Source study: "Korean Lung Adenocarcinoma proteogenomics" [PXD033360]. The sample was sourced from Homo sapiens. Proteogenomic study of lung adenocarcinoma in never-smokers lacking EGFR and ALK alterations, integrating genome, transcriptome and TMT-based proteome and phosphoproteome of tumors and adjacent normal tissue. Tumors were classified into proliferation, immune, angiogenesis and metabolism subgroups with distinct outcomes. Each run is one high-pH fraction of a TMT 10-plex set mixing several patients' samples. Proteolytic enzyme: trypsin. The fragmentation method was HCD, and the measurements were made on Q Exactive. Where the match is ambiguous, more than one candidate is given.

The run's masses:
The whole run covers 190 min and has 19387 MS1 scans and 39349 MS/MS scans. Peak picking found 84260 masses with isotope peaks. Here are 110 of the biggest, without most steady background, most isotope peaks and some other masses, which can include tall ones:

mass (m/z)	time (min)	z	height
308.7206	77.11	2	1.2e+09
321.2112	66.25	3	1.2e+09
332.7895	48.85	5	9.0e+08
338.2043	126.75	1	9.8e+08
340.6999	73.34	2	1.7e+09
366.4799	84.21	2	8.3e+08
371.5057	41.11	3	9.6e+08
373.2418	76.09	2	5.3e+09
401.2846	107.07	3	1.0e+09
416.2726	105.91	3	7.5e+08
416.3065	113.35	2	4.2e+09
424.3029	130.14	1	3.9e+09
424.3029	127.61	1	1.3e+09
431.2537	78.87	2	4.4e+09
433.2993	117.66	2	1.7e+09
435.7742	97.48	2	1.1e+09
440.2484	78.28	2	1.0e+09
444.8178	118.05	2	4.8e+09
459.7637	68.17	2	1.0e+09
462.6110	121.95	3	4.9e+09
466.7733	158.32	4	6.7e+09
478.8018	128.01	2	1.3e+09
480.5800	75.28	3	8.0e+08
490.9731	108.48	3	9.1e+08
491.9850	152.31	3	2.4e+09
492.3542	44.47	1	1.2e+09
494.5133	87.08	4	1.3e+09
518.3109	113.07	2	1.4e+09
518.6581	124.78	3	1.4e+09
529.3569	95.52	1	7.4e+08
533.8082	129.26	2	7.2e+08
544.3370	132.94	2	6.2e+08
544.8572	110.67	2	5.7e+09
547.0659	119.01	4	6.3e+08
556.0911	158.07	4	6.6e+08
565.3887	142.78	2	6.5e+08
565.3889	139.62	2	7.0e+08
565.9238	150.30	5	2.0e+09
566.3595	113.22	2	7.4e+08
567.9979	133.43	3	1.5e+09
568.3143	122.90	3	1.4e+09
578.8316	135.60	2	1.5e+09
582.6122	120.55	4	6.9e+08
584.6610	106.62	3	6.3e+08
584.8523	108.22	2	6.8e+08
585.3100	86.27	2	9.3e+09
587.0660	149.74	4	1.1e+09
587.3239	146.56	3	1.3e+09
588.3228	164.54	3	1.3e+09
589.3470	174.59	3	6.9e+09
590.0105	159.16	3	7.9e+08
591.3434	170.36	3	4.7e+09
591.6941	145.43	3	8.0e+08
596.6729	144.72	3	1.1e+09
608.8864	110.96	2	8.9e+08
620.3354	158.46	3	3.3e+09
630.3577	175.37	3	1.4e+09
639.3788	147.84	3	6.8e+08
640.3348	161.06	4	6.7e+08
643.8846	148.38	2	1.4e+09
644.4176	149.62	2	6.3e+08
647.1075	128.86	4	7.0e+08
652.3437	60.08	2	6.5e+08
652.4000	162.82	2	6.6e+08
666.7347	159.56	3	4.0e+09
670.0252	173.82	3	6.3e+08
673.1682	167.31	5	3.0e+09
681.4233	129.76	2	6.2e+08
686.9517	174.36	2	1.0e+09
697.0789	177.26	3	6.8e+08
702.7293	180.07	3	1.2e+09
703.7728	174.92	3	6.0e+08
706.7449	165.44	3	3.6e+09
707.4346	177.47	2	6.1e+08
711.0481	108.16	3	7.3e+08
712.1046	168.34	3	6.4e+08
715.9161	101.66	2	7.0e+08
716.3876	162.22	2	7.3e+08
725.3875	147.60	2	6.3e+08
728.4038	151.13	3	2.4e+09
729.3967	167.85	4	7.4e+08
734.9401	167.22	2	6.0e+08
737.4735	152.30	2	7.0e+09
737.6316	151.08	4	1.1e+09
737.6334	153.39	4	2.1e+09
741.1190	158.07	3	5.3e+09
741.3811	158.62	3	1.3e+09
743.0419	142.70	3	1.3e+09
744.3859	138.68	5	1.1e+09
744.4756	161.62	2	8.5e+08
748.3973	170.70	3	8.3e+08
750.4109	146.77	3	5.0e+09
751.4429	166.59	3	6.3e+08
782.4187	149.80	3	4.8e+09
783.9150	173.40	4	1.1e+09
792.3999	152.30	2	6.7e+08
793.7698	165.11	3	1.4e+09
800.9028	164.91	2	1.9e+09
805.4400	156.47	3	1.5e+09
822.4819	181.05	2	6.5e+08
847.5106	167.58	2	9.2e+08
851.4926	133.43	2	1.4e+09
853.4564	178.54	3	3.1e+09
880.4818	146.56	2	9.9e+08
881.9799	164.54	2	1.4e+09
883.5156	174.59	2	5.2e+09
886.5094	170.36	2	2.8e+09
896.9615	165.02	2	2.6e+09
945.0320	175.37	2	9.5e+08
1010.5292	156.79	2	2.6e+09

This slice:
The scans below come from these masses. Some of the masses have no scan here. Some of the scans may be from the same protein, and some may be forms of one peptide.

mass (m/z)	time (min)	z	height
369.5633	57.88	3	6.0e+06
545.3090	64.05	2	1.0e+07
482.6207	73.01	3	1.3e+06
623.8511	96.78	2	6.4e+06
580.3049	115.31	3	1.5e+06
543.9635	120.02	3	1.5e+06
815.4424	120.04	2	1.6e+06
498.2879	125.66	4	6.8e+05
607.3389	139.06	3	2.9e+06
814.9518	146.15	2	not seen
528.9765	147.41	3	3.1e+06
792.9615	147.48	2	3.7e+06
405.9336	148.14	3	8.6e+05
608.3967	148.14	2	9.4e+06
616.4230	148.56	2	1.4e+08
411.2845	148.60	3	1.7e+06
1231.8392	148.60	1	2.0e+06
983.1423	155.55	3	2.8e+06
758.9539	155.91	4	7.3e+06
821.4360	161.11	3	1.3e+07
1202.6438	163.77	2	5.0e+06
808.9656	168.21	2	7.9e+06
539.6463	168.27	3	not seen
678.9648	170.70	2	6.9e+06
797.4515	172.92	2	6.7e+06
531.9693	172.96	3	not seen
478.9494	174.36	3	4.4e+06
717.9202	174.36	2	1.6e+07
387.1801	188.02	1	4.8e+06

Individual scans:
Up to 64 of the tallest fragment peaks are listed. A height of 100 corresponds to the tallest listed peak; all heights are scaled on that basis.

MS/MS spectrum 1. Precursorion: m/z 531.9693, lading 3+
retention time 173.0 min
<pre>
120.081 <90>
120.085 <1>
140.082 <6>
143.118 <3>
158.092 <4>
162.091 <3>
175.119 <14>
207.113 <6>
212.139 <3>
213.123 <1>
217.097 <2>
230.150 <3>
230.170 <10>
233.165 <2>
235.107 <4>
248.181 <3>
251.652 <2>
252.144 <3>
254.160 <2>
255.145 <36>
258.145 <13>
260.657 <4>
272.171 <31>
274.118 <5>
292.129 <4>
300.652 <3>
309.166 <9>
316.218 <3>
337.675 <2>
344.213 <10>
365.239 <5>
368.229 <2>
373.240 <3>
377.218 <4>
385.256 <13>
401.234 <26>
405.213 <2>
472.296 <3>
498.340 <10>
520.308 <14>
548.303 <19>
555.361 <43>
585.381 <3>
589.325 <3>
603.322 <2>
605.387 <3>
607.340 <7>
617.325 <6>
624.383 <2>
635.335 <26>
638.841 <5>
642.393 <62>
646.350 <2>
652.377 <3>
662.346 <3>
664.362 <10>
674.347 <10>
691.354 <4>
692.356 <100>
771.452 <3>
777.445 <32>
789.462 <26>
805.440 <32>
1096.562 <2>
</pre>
Best hit: [TMT6plex]-NGFSGLFSGLIPR - 99%
Source protein: Mitochondrial glutathione transporter SLC25A40 (SLC25A40, Q8TBP6)
Annotation: y1 at 175.119, y2 at 272.171, y3 at 385.256, y4 at 498.340, y5 at 555.361, y6 at 642.393, y7 at 789.462, b1 at 344.213, b2 at 401.234, b3 at 548.303, b4 at 635.335, b5 at 692.356, b6 at 805.440, b9 at 1096.562, y1-NH3 at 158.092, y2-H2O at 254.160, y2-NH3 at 255.145, y3-NH3 at 368.229, y6-H2O at 624.383, y7-H2O at 771.452, b4-H2O at 617.325, b5-H2O at 674.347, a1 at 316.218, a2 at 373.240, a3 at 520.308, a4 at 607.340, a5 at 664.362, a6 at 777.445, internal FS-CO at 207.113, internal FS-H2O at 217.097, internal FS at 235.107, internal SGL at 258.145, internal GFS-H2O at 274.118, internal GFS at 292.129, internal FSGL at 405.213, Imm-F at 120.081, intact tag at 230.170

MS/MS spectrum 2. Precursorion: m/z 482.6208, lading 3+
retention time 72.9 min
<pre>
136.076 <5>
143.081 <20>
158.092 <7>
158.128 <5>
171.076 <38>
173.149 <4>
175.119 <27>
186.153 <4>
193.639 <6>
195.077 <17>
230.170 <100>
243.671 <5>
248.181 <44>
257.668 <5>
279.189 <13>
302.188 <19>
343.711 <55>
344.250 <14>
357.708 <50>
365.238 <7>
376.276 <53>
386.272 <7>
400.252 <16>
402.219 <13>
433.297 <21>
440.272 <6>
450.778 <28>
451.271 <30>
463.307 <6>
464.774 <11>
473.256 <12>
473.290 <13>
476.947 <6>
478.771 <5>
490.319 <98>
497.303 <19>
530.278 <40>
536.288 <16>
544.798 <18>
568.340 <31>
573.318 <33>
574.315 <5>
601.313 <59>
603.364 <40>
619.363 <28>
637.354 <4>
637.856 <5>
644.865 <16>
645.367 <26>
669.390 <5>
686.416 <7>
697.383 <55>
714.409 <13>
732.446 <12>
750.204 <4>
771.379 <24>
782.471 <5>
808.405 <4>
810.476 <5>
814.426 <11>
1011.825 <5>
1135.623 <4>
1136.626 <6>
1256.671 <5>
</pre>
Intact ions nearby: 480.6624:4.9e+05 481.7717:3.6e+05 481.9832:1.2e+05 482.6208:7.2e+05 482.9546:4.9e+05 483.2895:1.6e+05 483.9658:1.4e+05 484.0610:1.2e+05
Best hit: [TMT6plex]-RQAEIENK[TMT6plex] - 99%
Source protein: Paralemmin-1 (PALM, O75781)
Annotation: y1 at 376.276, y2 at 490.319, y3 at 619.363, y4 at 732.446, b1 at 386.272, b1^2 at 193.639, b2^2 at 257.668, b4 at 714.409, b4^2 at 357.708, b6^2 at 478.771, y2-NH3 at 473.290, b2-NH3 at 497.303, b3-NH3 at 568.340, b4-NH3 at 697.383, a4 at 686.416, precursor-NH3^3 at 476.947, intact tag at 230.170

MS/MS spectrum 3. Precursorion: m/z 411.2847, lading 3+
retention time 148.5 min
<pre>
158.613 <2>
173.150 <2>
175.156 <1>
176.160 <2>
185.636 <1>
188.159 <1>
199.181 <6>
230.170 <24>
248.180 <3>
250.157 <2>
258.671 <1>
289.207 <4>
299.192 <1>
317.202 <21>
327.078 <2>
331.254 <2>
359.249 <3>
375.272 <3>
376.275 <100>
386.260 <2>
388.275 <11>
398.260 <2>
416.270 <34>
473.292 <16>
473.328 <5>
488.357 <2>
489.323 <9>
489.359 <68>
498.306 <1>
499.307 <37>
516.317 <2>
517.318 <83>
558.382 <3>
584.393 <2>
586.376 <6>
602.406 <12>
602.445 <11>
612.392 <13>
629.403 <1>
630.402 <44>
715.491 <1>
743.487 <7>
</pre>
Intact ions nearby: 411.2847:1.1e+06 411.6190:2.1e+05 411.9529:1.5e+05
Best hit: [TMT6plex]-SVTLLIK[TMT6plex] - 98%
Source protein: T-complex protein 1 subunit zeta (CCT6A, P40227)
Annotation: y1 at 376.275, y2 at 489.359, y3 at 602.445, b1 at 317.202, b2 at 416.270, b3 at 517.318, b4 at 630.402, b5 at 743.487, y1-NH3 at 359.249, b2-H2O at 398.260, b3-H2O at 499.307, b4-H2O at 612.392, a1 at 289.207, a2 at 388.275, a3 at 489.323, a4 at 602.406, a5 at 715.491, intact tag at 230.170

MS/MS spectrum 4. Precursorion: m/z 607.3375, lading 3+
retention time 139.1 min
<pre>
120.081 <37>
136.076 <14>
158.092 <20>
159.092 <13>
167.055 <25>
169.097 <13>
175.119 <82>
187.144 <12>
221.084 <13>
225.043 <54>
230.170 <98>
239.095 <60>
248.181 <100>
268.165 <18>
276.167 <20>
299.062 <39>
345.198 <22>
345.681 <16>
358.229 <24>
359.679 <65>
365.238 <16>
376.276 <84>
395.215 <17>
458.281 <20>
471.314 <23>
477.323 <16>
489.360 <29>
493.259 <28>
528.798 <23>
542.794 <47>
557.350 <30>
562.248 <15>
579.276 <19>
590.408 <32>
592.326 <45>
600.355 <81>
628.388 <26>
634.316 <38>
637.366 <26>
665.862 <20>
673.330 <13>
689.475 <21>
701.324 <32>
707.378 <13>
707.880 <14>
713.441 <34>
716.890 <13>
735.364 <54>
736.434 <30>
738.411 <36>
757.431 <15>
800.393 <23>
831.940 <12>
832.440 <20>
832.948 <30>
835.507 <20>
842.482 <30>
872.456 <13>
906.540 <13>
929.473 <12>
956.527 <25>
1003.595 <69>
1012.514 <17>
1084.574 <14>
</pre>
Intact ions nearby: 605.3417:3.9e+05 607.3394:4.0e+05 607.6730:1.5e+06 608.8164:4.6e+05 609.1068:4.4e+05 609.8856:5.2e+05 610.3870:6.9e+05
Best hit: [TMT6plex]-DGC[Carbamidomethyl]RVPAVVFTTLR - 99%
Source protein: C-C motif chemokine 19 (CCL19, Q99731)
Annotation: y1 at 175.119, y5 at 637.366, y6 at 736.434, y7 at 835.507, y8 at 906.540, y9 at 1003.595, y13^2 at 738.411, b1 at 345.198, b3 at 562.248, b4^2 at 359.679, b7^2 at 493.259, b8 at 1084.574, b8^2 at 542.794, b9^2 at 592.326, b10^2 at 665.862, y1-NH3 at 158.092, b4-NH3 at 701.324, b5-NH3 at 800.393, b11-H2O^2 at 707.378, internal VPA at 268.165, Imm-F at 120.081, intact tag at 230.170, b11-H2O^2 M+1 at 707.880

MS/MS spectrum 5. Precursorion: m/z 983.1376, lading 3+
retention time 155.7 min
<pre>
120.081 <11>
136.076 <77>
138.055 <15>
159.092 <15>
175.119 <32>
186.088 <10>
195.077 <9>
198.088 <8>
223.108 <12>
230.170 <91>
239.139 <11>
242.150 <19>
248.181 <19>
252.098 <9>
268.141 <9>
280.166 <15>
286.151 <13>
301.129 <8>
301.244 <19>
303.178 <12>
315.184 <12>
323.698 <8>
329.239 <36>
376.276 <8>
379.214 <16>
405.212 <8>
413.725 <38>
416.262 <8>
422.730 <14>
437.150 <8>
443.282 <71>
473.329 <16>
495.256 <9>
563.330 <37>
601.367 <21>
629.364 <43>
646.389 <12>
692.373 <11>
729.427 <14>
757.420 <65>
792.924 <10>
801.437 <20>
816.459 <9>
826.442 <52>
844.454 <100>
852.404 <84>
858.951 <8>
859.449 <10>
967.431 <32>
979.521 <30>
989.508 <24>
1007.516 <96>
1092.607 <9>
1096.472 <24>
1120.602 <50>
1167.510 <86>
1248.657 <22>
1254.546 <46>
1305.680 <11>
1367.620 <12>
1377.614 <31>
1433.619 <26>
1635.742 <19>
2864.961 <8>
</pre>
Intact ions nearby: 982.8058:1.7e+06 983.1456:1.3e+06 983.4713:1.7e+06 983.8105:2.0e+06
Best hit: [TMT6plex]-VNWQSYLQGQM[Oxidation]ISAEDC[Carbamidomethyl]EFIQR - 99%
Source protein: V-type proton ATPase subunit H (ATP6V1H, Q9UI12)
Annotation: y1 at 175.119, y2 at 303.178, y3 at 416.262, y4 at 563.330, y5 at 692.373, y6 at 852.404, y7 at 967.431, y8 at 1096.472, y9 at 1167.510, y10 at 1254.546, y11 at 1367.620, b1 at 329.239, b2 at 443.282, b3 at 629.364, b4 at 757.420, b5 at 844.454, b6 at 1007.516, b7 at 1120.602, b8 at 1248.657, b9 at 1305.680, y2-NH3 at 286.151, y14-CH4SO at 1635.742, b5-H2O at 826.442, b6-H2O at 989.508, a1 at 301.244, a3 at 601.367, a4 at 729.427, a5 at 816.459, a6 at 979.521, a7 at 1092.607, internal QG at 186.088, internal LQ at 242.150, internal NW at 301.129, internal YLQ at 405.212, internal C[Carbamidomethyl]EF at 437.150, Imm-F at 120.081, Imm-Y at 136.076, Imm-W at 159.092, intact tag at 230.170

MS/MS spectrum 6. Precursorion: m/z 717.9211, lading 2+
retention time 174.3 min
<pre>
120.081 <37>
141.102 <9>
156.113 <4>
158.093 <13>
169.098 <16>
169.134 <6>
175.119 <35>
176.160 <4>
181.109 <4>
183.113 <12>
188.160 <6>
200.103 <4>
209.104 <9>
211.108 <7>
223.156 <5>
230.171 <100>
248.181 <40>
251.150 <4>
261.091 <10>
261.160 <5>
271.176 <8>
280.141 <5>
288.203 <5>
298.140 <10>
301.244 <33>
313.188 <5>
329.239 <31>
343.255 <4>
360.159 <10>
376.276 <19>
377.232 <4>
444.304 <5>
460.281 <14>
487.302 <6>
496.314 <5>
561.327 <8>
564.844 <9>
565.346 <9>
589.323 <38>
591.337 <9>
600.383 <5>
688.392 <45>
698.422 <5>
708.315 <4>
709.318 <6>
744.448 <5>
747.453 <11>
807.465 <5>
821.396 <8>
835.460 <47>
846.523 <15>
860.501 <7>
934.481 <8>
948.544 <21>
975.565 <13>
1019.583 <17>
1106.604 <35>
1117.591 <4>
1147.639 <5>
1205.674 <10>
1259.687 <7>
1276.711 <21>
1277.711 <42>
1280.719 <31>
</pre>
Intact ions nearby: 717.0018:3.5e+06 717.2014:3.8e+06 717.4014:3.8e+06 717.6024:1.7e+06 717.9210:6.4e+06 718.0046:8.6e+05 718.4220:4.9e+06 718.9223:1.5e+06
Best hit: [TMT6plex]-VMEVFLAQLR - 99%
Source protein: GPI-anchor transamidase component PIGS (PIGS, Q96S52)
Annotation: y1 at 175.119, y2 at 288.203, y4 at 487.302, y5 at 600.383, y6 at 747.453, y7 at 846.523, y8 at 975.565, y9 at 1106.604, b1 at 329.239, b2 at 460.281, b3 at 589.323, b4 at 688.392, b5 at 835.460, b6 at 948.544, b7 at 1019.583, b8 at 1147.639, y1-NH3 at 158.093, y2-NH3 at 271.176, a1 at 301.244, a3 at 561.327, a5 at 807.465, internal AQ at 200.103, internal ME at 261.091, internal FL at 261.160, internal LAQ at 313.188, internal MEV at 360.159, Imm-F at 120.081, intact tag at 230.171

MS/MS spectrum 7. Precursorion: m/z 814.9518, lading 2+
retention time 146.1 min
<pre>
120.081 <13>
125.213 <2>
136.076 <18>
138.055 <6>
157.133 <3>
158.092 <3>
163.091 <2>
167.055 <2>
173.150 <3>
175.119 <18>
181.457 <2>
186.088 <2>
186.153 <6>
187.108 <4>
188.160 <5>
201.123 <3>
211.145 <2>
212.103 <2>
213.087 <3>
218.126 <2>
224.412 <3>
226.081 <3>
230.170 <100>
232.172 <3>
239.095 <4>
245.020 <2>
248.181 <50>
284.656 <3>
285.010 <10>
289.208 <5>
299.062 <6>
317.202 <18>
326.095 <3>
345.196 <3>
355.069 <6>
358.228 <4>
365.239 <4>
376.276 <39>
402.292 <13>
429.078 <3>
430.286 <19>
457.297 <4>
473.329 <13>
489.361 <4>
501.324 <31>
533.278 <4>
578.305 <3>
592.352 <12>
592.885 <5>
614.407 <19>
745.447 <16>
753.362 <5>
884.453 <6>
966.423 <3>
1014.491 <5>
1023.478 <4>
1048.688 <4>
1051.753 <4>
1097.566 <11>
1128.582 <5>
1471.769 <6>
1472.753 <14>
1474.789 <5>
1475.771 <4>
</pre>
Best hit: [TMT6plex]-SLALMYESEK[TMT6plex] - 98%
Source protein: Synaptosomal-associated protein 29 (SNAP29, O95721)
Annotation: y1 at 376.276, y3 at 592.352, y5 at 884.453, y7 at 1128.582, b1 at 317.202, b2 at 430.286, b3 at 501.324, b4 at 614.407, b5 at 745.447, a1 at 289.208, a2 at 402.292, a3 at 473.329, Imm-Y at 136.076, intact tag at 230.170

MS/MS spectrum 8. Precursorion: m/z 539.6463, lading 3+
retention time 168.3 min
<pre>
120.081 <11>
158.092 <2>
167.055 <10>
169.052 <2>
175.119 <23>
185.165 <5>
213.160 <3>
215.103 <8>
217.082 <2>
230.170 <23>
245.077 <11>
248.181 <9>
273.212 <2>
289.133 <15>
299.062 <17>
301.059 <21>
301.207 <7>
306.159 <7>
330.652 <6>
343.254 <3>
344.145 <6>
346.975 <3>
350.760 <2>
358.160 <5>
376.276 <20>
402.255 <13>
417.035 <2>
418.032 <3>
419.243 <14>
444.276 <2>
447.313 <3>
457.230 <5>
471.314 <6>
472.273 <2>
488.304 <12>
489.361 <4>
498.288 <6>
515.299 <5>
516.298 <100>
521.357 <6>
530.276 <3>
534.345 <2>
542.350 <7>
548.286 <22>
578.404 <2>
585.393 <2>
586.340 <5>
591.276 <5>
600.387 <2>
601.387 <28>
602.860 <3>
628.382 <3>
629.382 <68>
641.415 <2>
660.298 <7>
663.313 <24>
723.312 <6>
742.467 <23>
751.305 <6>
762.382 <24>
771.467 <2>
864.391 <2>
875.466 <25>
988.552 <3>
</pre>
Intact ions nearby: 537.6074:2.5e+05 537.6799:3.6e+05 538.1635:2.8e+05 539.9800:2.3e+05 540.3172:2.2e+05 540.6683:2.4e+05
Best hit: [TMT6plex]-ATNILLVDEIMR - 99%
Source protein: T-complex protein 1 subunit zeta (CCT6A, P40227) (or a close relative)
Annotation: y1 at 175.119, y2 at 306.159, y3 at 419.243, y4 at 548.286, y5 at 663.313, y6 at 762.382, y7 at 875.466, y8 at 988.552, b1 at 301.207, b2 at 402.255, b3 at 516.298, b4 at 629.382, b5 at 742.467, y1-NH3 at 158.092, y2-NH3 at 289.133, y4-H2O at 530.276, b3-H2O at 498.288, a1 at 273.212, a3 at 488.304, a4 at 601.387, internal LV-CO at 185.165, internal LV at 213.160, internal VD at 215.103, internal DE-CO at 217.082, internal DE at 245.077, internal VDE at 344.145, internal DEI at 358.160, internal LVDE at 457.230, intact tag at 230.170

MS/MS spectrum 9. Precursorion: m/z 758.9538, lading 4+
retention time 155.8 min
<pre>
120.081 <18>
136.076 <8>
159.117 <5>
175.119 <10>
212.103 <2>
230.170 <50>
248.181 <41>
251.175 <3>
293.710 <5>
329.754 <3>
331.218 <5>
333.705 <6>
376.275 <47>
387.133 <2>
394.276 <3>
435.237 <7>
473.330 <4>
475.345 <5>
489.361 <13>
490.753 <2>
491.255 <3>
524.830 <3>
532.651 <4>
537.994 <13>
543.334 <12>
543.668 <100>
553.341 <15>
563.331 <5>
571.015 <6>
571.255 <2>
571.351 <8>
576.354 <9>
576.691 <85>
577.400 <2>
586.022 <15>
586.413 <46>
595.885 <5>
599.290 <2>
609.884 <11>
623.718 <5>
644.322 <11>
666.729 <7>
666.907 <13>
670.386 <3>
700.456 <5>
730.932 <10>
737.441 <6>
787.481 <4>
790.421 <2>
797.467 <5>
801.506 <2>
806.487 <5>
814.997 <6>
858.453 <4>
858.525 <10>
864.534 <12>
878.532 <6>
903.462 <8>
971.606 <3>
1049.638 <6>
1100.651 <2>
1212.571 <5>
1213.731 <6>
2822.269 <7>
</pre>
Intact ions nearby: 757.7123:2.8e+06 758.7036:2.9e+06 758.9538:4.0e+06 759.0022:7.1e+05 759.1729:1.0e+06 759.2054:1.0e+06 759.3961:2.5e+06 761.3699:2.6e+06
Best hit: [TMT6plex]-K[TMT6plex]VTFNGLNQM[Oxidation]IVIELGTNPLK[TMT6plex] - 99%
Source protein: Decorin (DCN, P07585)
Annotation: y1 at 376.275, y2 at 489.361, y3 at 586.413, y3^2 at 293.710, y4 at 700.456, y5 at 801.506, y6 at 858.525, y7 at 971.606, y8 at 1100.651, y9 at 1213.731, b3^2 at 394.276, b5^2 at 524.830, b6^2 at 553.341, b7^2 at 609.884, b8^2 at 666.907, b9^2 at 730.932, Imm-F at 120.081, intact tag at 230.170

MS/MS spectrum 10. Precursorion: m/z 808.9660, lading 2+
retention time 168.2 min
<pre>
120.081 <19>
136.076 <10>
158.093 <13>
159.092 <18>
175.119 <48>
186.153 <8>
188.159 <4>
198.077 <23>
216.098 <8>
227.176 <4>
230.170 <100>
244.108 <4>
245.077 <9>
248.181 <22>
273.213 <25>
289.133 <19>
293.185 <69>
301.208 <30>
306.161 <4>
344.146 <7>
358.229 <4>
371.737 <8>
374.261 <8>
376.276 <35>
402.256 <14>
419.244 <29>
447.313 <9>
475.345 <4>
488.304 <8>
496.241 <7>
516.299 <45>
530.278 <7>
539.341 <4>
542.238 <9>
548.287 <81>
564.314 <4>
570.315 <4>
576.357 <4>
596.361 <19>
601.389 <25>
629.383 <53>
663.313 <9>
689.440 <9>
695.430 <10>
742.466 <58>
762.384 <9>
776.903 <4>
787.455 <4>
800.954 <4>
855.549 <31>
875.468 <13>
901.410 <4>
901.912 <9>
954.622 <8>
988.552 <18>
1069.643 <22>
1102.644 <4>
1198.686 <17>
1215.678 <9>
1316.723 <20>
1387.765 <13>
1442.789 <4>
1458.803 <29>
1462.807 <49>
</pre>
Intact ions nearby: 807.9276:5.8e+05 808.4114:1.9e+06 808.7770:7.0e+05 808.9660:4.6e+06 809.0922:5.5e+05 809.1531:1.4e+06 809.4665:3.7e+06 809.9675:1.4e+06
The same neutral mass as scan 8, at another charge and at about the same time. Recurring here: scan 8's y1, y2, y3, y4, y5, y6, y7 and y8.
Best hit: [TMT6plex]-ATNILLVDEIMR - 99%
Source protein: T-complex protein 1 subunit zeta (CCT6A, P40227) (or a close relative)
Annotation: y1 at 175.119, y2 at 306.161, y3 at 419.244, y4 at 548.287, y5 at 663.313, y6 at 762.384, y7 at 875.468, y8 at 988.552, y10 at 1215.678, y11 at 1316.723, b1 at 301.208, b2 at 402.256, b3 at 516.299, b4 at 629.383, b5 at 742.466, b6 at 855.549, b7 at 954.622, b8 at 1069.643, b9 at 1198.686, y1-NH3 at 158.093, y2-NH3 at 289.133, y4-H2O at 530.278, a1 at 273.213, a2 at 374.261, a3 at 488.304, a4 at 601.389, internal TN at 216.098, internal IL at 227.176, internal DE at 245.077, internal VDE at 344.146, intact tag at 230.170

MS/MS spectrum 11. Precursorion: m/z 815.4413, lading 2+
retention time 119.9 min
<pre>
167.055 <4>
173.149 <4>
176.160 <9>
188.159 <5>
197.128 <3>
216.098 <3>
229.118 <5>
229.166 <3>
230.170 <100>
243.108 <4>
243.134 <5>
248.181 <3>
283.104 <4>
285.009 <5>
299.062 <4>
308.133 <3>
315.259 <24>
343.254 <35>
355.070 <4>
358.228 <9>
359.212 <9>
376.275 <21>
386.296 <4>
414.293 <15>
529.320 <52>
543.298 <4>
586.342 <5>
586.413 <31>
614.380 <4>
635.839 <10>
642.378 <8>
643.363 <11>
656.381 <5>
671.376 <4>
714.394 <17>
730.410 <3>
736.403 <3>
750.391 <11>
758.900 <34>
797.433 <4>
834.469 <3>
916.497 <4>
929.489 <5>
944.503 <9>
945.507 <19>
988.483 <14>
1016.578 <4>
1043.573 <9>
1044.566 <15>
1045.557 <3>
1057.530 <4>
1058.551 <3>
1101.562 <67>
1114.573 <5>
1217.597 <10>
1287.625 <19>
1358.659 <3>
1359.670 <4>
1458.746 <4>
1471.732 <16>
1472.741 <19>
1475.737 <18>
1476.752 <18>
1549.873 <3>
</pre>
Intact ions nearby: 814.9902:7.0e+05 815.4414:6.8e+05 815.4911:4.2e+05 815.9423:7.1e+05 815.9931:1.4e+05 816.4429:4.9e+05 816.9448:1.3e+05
Best hit: [TMT6plex]-LADGGATNQGRVEI - 99%
Source protein: Galectin-3-binding protein (LGALS3BP, Q08380)
Annotation: y8 at 916.497, y11 at 1101.562, y13 at 1287.625, b1 at 343.254, b2 at 414.293, b3 at 529.320, b4 at 586.342, b5 at 643.363, b6 at 714.394, b8 at 929.489, b9 at 1057.530, b10 at 1114.573, b11^2 at 635.839, y2-H2O at 243.134, b7-H2O at 797.433, a1 at 315.259, a2 at 386.296, intact tag at 230.170

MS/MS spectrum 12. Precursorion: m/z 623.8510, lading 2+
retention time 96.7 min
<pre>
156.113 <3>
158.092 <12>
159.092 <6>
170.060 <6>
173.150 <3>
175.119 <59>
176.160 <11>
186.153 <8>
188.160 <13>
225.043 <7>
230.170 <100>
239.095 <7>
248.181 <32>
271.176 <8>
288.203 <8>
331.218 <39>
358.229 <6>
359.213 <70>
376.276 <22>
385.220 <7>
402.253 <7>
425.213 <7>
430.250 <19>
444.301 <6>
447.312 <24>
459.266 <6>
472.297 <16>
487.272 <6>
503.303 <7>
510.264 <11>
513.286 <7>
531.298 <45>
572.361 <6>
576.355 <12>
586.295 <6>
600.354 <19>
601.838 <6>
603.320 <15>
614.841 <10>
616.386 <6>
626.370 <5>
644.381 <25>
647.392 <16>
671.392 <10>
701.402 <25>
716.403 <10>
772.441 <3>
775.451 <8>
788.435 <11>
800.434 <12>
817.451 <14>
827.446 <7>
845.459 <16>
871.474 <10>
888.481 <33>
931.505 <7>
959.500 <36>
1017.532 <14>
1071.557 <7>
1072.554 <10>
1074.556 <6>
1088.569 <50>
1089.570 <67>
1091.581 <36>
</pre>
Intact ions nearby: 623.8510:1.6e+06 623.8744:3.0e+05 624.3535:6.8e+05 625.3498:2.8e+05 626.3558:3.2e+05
Best hit: [TMT6plex]-EATLGSGNLR - 99%
Source protein: MOB kinase activator 1A (MOB1A, Q9H8S9) (or a close relative)
Annotation: y1 at 175.119, y2 at 288.203, y4 at 459.266, y6 at 603.320, y7 at 716.403, y8 at 817.451, y9 at 888.481, b1 at 359.213, b2 at 430.250, b3 at 531.298, b4 at 644.381, b5 at 701.402, b6 at 788.435, b7 at 845.459, b8 at 959.500, y1-NH3 at 158.092, y2-NH3 at 271.176, y3-NH3 at 385.220, y6-NH3 at 586.295, b3-H2O at 513.286, b4-H2O at 626.370, b7-H2O at 827.446, a1 at 331.218, a3 at 503.303, a4 at 616.386, a8 at 931.505, precursor-H2O^2 at 614.841, intact tag at 230.170

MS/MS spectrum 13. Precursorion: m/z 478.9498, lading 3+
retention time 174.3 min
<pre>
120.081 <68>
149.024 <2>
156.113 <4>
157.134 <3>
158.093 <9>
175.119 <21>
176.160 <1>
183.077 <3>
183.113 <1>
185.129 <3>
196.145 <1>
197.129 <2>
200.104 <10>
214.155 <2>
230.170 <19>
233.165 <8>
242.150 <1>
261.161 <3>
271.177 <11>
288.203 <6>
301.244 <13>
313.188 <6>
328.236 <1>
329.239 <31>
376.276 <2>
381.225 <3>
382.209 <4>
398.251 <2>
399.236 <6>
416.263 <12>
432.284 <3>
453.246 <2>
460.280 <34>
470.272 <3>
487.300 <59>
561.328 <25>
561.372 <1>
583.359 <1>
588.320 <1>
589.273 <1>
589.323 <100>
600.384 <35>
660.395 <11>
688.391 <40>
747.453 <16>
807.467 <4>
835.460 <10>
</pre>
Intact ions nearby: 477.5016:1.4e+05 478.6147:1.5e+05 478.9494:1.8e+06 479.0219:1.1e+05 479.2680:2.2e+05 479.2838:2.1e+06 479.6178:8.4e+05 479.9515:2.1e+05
The same neutral mass as scan 6, at another charge and at about the same time. The peaks in common include scan 6's b3, b4, b5, y1, y2, y4, y5 and y6.
Best hit: [TMT6plex]-VMEVFLAQLR - 99%
Source protein: GPI-anchor transamidase component PIGS (PIGS, Q96S52)
Annotation: y1 at 175.119, y2 at 288.203, y3 at 416.263, y4 at 487.300, y5 at 600.384, y6 at 747.453, b1 at 329.239, b2 at 460.280, b3 at 589.323, b4 at 688.391, b5 at 835.460, y1-NH3 at 158.093, y2-NH3 at 271.177, y3-H2O at 398.251, y3-NH3 at 399.236, y4-NH3 at 470.272, y5-NH3 at 583.359, a1 at 301.244, a2 at 432.284, a3 at 561.328, a4 at 660.395, a5 at 807.467, internal LA-CO at 157.134, internal LA at 185.129, internal AQ at 200.104, internal QL-CO at 214.155, internal FL-CO at 233.165, internal QL at 242.150, internal FL at 261.161, internal LAQ at 313.188, Imm-F at 120.081, intact tag at 230.170

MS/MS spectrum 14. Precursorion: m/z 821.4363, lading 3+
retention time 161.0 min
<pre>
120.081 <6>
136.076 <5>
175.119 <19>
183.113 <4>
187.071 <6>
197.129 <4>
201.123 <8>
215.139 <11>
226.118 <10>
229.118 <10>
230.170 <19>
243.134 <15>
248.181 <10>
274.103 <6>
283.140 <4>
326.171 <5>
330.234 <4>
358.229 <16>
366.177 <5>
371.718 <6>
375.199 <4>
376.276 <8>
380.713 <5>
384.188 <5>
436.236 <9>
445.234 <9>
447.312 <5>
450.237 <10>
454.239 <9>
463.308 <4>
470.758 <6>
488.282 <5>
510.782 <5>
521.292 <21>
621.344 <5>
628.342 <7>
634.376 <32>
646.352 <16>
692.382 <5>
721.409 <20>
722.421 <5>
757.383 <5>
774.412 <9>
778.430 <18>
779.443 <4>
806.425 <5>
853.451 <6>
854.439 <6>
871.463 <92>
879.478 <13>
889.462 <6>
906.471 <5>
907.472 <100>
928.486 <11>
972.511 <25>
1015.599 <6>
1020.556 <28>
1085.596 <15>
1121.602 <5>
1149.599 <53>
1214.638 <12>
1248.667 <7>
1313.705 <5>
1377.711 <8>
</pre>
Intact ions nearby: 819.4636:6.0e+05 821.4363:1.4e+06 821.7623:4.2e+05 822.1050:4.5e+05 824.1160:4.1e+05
Best hit: [TMT6plex]-QYLSGELEVELTPQGTLAER - 99%
Source protein: Succinyl-CoA:3-ketoacid coenzyme A transferase 1, mitochondrial (OXCT1, P55809)
Annotation: y1 at 175.119, y3 at 375.199, y4 at 488.282, y6 at 646.352, y7 at 774.412, y8 at 871.463, y8^2 at 436.236, y9 at 972.511, y10 at 1085.596, y11 at 1214.638, y12 at 1313.705, b1 at 358.229, b2 at 521.292, b3 at 634.376, b4 at 721.409, b5 at 778.430, b6 at 907.472, b7 at 1020.556, b8 at 1149.599, b9 at 1248.667, b10 at 1377.711, y6-H2O at 628.342, y7-NH3 at 757.383, y8-H2O at 853.451, y8-NH3 at 854.439, b6-H2O at 889.462, a1 at 330.234, a6 at 879.478, a8 at 1121.602, internal LS-H2O at 183.113, internal GE at 187.071, internal LT-H2O at 197.129, internal LS at 201.123, internal LT at 215.139, internal PQ at 226.118, internal EV at 229.118, internal EL at 243.134, internal SGE at 274.103, internal PQG at 283.140, internal TPQG at 384.188, Imm-Y at 136.076, intact tag at 230.170

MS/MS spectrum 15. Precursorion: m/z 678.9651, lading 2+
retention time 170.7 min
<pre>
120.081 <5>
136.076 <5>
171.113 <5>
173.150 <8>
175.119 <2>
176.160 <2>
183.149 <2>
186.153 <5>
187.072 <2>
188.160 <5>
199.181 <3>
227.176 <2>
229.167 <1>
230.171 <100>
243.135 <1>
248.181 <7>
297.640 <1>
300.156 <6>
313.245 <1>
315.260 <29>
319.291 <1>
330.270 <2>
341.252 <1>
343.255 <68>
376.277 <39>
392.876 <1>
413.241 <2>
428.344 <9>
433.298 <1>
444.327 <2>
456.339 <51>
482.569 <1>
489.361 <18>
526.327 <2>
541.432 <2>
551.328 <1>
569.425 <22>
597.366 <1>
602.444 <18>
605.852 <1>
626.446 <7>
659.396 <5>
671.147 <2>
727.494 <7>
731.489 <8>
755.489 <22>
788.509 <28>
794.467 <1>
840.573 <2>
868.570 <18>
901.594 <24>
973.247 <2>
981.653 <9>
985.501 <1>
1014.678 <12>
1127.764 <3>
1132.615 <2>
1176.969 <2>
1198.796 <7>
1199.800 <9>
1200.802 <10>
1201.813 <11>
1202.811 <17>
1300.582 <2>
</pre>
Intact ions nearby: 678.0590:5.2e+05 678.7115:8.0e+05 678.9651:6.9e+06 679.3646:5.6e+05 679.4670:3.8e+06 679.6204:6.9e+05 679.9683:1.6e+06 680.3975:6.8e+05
Best hit: [TMT6plex]-LIIGELLK[TMT6plex] - 99%
Source protein: T-complex protein 1 subunit zeta (CCT6A, P40227) (or a close relative)
Annotation: y1 at 376.277, y2 at 489.361, y3 at 602.444, y4 at 731.489, y5 at 788.509, y6 at 901.594, y7 at 1014.678, b1 at 343.255, b2 at 456.339, b3 at 569.425, b4 at 626.446, b5 at 755.489, b6 at 868.570, b7 at 981.653, a1 at 315.260, a2 at 428.344, a3 at 541.432, a5 at 727.494, a6 at 840.573, internal IG at 171.113, internal GE at 187.072, internal II-CO at 199.181, internal II at 227.176, internal EL at 243.135, internal IGE at 300.156, internal IIGE at 413.241, intact tag at 230.171

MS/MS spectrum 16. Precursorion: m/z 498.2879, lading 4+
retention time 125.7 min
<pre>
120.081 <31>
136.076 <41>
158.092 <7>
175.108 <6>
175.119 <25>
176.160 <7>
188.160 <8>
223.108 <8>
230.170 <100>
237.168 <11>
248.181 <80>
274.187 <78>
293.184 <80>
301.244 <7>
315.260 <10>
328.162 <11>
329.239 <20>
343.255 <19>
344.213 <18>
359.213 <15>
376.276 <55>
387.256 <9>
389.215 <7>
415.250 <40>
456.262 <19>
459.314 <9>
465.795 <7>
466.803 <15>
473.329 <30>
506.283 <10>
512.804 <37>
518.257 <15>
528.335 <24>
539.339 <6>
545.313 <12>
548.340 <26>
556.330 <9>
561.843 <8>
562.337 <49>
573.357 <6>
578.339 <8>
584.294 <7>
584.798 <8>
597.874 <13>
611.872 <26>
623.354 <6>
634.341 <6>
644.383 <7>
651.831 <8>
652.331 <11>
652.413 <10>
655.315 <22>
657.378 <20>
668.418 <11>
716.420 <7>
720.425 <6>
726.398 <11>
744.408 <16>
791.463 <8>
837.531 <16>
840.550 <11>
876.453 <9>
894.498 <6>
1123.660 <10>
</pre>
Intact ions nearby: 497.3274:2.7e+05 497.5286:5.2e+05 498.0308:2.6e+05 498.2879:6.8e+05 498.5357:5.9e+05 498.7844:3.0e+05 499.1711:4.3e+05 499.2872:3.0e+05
Best hit: [TMT6plex]-VPEREALVVLHEDVR - 99%
Source protein: Medium-chain acyl-CoA ligase ACSF2, mitochondrial (ACSF2, Q96CM8)
Annotation: y1 at 175.119, y2 at 274.187, y3 at 389.215, y4 at 518.257, y5 at 655.315, y5^2 at 328.162, b1 at 329.239, b6^2 at 456.262, b7^2 at 512.804, b8 at 1123.660, b8^2 at 562.337, b9^2 at 611.872, b10^2 at 668.418, y1-NH3 at 158.092, a1 at 301.244, intact tag at 230.170

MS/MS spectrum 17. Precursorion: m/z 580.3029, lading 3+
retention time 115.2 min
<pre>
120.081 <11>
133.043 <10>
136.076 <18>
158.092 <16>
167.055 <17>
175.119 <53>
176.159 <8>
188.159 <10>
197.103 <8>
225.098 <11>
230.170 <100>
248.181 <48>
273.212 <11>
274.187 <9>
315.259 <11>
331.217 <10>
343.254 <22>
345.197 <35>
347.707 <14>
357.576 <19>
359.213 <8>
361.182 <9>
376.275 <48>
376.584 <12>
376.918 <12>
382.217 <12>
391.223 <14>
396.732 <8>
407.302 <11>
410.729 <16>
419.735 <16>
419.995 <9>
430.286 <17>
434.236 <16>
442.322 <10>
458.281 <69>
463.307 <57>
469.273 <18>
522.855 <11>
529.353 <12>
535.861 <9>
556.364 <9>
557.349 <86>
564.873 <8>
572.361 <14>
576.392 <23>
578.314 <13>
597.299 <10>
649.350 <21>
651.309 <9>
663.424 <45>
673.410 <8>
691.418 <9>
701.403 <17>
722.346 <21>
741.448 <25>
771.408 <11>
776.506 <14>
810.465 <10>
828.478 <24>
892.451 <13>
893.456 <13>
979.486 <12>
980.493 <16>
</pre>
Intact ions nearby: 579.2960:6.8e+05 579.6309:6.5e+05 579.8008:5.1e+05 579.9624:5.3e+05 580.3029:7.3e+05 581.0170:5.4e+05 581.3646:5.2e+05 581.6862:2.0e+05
Best hit: [TMT6plex]-LTQEC[Carbamidomethyl]GEDLSK[TMT6plex] at M+1 - 90%
Source protein: DNA-directed RNA polymerase III subunit RPC5 (POLR3E, Q9NVU0)
Annotation: y1 at 376.275, y2 at 463.307, y3 at 576.392, y4 at 691.418, b1 at 343.254, b3 at 572.361, b4 at 701.403, y4-H2O at 673.410, a1 at 315.259, Imm-C(cam) at 133.043, intact tag at 230.170

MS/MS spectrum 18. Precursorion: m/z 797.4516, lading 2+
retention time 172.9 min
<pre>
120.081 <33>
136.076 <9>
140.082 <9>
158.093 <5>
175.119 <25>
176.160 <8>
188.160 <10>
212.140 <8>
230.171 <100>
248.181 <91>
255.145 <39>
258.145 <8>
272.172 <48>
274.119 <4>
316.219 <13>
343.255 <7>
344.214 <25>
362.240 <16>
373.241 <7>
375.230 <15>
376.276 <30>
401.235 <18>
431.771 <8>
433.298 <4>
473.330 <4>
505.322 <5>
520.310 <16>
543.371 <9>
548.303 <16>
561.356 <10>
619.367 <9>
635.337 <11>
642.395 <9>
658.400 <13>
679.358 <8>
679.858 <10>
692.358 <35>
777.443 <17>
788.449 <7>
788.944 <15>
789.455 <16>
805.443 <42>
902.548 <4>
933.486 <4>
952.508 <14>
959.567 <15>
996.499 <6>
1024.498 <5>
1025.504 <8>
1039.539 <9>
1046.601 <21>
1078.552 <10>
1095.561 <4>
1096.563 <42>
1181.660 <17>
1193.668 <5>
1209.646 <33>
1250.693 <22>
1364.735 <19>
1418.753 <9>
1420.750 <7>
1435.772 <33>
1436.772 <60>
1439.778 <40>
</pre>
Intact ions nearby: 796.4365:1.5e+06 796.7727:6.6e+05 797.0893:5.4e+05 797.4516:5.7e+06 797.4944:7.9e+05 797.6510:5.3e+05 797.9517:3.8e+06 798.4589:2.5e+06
Same neutral mass as scan 1, at another charge and at about the same time. The peaks in common include scan 1's b4, b5, b6, b9, y1, y2, y6 and y7.
Best hit: [TMT6plex]-NGFSGLFSGLIPR - 99%
Source protein: Mitochondrial glutathione transporter SLC25A40 (SLC25A40, Q8TBP6)
Annotation: y1 at 175.119, y2 at 272.172, y6 at 642.395, y7 at 789.455, y8 at 902.548, y9 at 959.567, y10 at 1046.601, y11 at 1193.668, y12 at 1250.693, b1 at 344.214, b2 at 401.235, b3 at 548.303, b4 at 635.337, b5 at 692.358, b6 at 805.443, b7 at 952.508, b8 at 1039.539, b9 at 1096.563, b10 at 1209.646, y1-NH3 at 158.093, y2-NH3 at 255.145, b9-H2O at 1078.552, a1 at 316.219, a2 at 373.241, a3 at 520.310, a6 at 777.443, a10 at 1181.660, precursor-H2O^2 at 788.449, precursor-NH3^2 at 788.944, internal SGL at 258.145, Imm-F at 120.081, intact tag at 230.171

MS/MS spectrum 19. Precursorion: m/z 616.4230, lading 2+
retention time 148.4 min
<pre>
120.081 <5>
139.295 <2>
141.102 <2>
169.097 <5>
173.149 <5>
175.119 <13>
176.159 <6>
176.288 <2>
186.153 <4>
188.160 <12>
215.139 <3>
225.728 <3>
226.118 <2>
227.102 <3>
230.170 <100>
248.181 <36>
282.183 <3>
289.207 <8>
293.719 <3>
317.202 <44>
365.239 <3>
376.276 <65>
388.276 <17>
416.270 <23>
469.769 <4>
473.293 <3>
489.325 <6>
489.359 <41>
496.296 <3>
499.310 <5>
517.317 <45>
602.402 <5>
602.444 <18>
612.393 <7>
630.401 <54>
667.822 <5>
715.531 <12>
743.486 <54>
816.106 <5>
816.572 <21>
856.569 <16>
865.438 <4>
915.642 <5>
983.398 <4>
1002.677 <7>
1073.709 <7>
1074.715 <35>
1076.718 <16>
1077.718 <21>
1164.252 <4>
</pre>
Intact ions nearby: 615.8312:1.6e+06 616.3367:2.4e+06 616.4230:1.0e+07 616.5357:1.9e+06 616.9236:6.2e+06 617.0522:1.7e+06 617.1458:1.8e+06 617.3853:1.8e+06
Same neutral mass as scan 3, in a different charge state and at about the same time. Shared peaks include that scan's b1, b2, b3, b4, b5, y1, y2 and y3.
Best hit: [TMT6plex]-SVTLLIK[TMT6plex] - 99%
Source protein: T-complex protein 1 subunit zeta (CCT6A, P40227)
Annotation: y1 at 376.276, y2 at 489.359, y3 at 602.444, y4 at 715.531, y5 at 816.572, y6 at 915.642, b1 at 317.202, b2 at 416.270, b3 at 517.317, b4 at 630.401, b5 at 743.486, b6 at 856.569, b3-H2O at 499.310, b4-H2O at 612.393, a1 at 289.207, a2 at 388.276, a3 at 489.325, a4 at 602.402, internal TL at 215.139, intact tag at 230.170

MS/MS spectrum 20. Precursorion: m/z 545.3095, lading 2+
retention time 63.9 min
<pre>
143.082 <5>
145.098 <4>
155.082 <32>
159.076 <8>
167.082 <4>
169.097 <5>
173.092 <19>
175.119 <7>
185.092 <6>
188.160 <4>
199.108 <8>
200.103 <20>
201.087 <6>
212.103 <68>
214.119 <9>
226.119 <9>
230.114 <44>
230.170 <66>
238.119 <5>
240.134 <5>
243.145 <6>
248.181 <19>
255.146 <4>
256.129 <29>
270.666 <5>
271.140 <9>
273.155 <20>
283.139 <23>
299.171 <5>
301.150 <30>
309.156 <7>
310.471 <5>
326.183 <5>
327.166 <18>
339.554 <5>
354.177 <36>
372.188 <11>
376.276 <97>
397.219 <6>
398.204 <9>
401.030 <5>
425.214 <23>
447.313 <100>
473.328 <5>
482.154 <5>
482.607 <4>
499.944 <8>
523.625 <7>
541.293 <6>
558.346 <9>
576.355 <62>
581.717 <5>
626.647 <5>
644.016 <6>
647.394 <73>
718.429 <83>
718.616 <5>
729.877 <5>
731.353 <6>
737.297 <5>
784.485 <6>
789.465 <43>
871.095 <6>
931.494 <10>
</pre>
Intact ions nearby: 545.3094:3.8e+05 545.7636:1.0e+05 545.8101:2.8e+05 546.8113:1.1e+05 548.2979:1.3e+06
Best hit: ATGAAAAEAK[TMT6plex] - 99%
Source protein: ATP-binding cassette sub-family F member 1 (ABCF1, Q8NE71)
Annotation: y1 at 376.276, y2 at 447.313, y3 at 576.355, y4 at 647.394, y5 at 718.429, y6 at 789.465, b2 at 173.092, b3 at 230.114, b4 at 301.150, b5 at 372.188, y3-H2O at 558.346, b2-H2O at 155.082, b3-H2O at 212.103, b4-H2O at 283.139, b5-H2O at 354.177, b6-H2O at 425.214, a2 at 145.098, a4 at 273.155, internal AA at 143.082, internal TG at 159.076, internal GAA at 200.103, internal AE at 201.087, internal AAA at 214.119, internal GAAA at 271.140, intact tag at 230.170

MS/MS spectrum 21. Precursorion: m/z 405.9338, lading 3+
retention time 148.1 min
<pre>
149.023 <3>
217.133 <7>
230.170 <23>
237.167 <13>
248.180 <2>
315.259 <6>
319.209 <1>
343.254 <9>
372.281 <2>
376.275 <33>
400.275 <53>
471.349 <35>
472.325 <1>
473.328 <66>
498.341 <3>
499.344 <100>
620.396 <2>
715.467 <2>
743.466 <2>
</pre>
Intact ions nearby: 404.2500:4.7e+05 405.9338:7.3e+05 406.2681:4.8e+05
Best hit: [TMT6plex]-IGVPFPK[TMT6plex] - 99%
Source protein: MOB kinase activator 1A (MOB1A, Q9H8S9) (or a close relative)
Annotation: y1 at 376.275, y2 at 473.328, y2^2 at 237.167, y3 at 620.396, b1 at 343.254, b2 at 400.275, b3 at 499.344, b5 at 743.466, a1 at 315.259, a2 at 372.281, a3 at 471.349, a5 at 715.467, intact tag at 230.170

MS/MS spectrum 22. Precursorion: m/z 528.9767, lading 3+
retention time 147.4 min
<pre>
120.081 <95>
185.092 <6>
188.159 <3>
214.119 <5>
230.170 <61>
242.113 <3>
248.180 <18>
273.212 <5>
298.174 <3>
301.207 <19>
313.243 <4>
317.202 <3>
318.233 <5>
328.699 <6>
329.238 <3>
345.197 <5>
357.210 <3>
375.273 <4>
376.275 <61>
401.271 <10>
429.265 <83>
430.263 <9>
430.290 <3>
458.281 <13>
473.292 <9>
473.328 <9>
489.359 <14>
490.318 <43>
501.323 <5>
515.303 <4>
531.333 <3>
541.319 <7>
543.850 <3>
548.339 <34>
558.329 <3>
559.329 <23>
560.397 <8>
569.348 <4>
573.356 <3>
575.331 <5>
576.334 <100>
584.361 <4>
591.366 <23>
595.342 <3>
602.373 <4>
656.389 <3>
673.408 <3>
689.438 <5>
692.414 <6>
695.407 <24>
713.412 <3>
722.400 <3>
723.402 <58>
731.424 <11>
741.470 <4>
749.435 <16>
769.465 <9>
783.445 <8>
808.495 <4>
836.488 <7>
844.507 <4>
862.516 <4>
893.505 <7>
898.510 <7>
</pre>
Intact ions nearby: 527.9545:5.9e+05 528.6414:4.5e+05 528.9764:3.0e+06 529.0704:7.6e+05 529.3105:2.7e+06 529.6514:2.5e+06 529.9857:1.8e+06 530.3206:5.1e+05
Best hit: [TMT6plex]-AQFFLGTTNK[TMT6plex] - 99%
Source protein: Armadillo repeat-containing protein 1 (ARMC1, Q9NVT9)
Annotation: y1 at 376.275, y2 at 490.318, y3 at 591.366, y4 at 692.414, y5 at 749.435, y6 at 862.516, b1 at 301.207, b2 at 429.265, b3 at 576.334, b4 at 723.402, b5 at 836.488, b6 at 893.505, y2-NH3 at 473.292, y3-H2O at 573.356, y5-H2O at 731.424, y6-H2O at 844.507, a1 at 273.212, a2 at 401.271, a3 at 548.339, a4 at 695.407, a5 at 808.495, Imm-F at 120.081, intact tag at 230.170

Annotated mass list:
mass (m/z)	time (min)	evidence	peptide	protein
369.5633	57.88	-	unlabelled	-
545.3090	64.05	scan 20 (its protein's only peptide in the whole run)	ATGAAAAEAK[TMT6plex]	ABCF1 (rests on one peptide)
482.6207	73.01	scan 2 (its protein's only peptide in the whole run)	[TMT6plex]-RQAEIENK[TMT6plex]	PALM (rests on one peptide)
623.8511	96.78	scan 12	[TMT6plex]-EATLGSGNLR	MOB1A (or a close relative)
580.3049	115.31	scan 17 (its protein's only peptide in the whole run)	[TMT6plex]-LTQEC[Carbamidomethyl]GEDLSK[TMT6plex] at M+1	POLR3E (rests on one peptide)
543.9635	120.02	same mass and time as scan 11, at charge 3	[TMT6plex]-LADGGATNQGRVEI	LGALS3BP
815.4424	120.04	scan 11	[TMT6plex]-LADGGATNQGRVEI	LGALS3BP
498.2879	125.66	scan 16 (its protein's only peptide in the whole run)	[TMT6plex]-VPEREALVVLHEDVR	ACSF2 (rests on one peptide)
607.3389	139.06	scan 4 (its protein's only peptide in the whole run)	[TMT6plex]-DGC[Carbamidomethyl]RVPAVVFTTLR	CCL19 (rests on one peptide)
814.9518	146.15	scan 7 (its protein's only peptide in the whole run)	[TMT6plex]-SLALMYESEK[TMT6plex]	SNAP29 (rests on one peptide)
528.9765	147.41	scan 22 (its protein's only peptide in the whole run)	[TMT6plex]-AQFFLGTTNK[TMT6plex]	ARMC1 (rests on one peptide)
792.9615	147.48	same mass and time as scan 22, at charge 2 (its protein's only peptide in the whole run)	[TMT6plex]-AQFFLGTTNK[TMT6plex]	ARMC1 (rests on one peptide)
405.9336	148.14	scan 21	[TMT6plex]-IGVPFPK[TMT6plex]	MOB1A (or a close relative)
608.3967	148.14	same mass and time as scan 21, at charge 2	[TMT6plex]-IGVPFPK[TMT6plex]	MOB1A (or a close relative)
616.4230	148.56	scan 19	[TMT6plex]-SVTLLIK[TMT6plex]	CCT6A
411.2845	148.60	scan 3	[TMT6plex]-SVTLLIK[TMT6plex]	CCT6A
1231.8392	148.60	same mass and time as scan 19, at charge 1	[TMT6plex]-SVTLLIK[TMT6plex]	CCT6A
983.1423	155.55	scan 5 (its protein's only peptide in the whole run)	[TMT6plex]-VNWQSYLQGQM[Oxidation]ISAEDC[Carbamidomethyl]EFIQR	ATP6V1H (rests on one peptide)
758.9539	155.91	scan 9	[TMT6plex]-K[TMT6plex]VTFNGLNQM[Oxidation]IVIELGTNPLK[TMT6plex]	DCN
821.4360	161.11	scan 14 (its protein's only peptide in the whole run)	[TMT6plex]-QYLSGELEVELTPQGTLAER	OXCT1 (rests on one peptide)
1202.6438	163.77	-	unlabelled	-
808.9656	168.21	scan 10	[TMT6plex]-ATNILLVDEIMR	CCT6A (or a close relative)
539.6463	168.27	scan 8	[TMT6plex]-ATNILLVDEIMR	CCT6A (or a close relative)
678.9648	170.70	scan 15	[TMT6plex]-LIIGELLK[TMT6plex]	CCT6A (or a close relative)
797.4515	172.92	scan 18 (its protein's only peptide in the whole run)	[TMT6plex]-NGFSGLFSGLIPR	SLC25A40 (rests on one peptide)
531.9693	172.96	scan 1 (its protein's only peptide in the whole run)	[TMT6plex]-NGFSGLFSGLIPR	SLC25A40 (rests on one peptide)
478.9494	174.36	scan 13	[TMT6plex]-VMEVFLAQLR	PIGS
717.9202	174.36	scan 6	[TMT6plex]-VMEVFLAQLR	PIGS
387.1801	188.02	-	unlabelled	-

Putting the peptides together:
- Scans 3, 8, 10, 15 and 19: 3 peptides of T-complex protein 1 subunit zeta (CCT6A, P40227). These scans cover residues 97-104, 371-377 and 512-523 of its 531 residues. 2 of the peptides could also come from a close relative.
- Scans 12 and 21: 2 peptides of MOB kinase activator 1A (MOB1A, Q9H8S9). These scans cover residues 33-42 and 136-142 of its 216 residues. Each could also come from a close relative.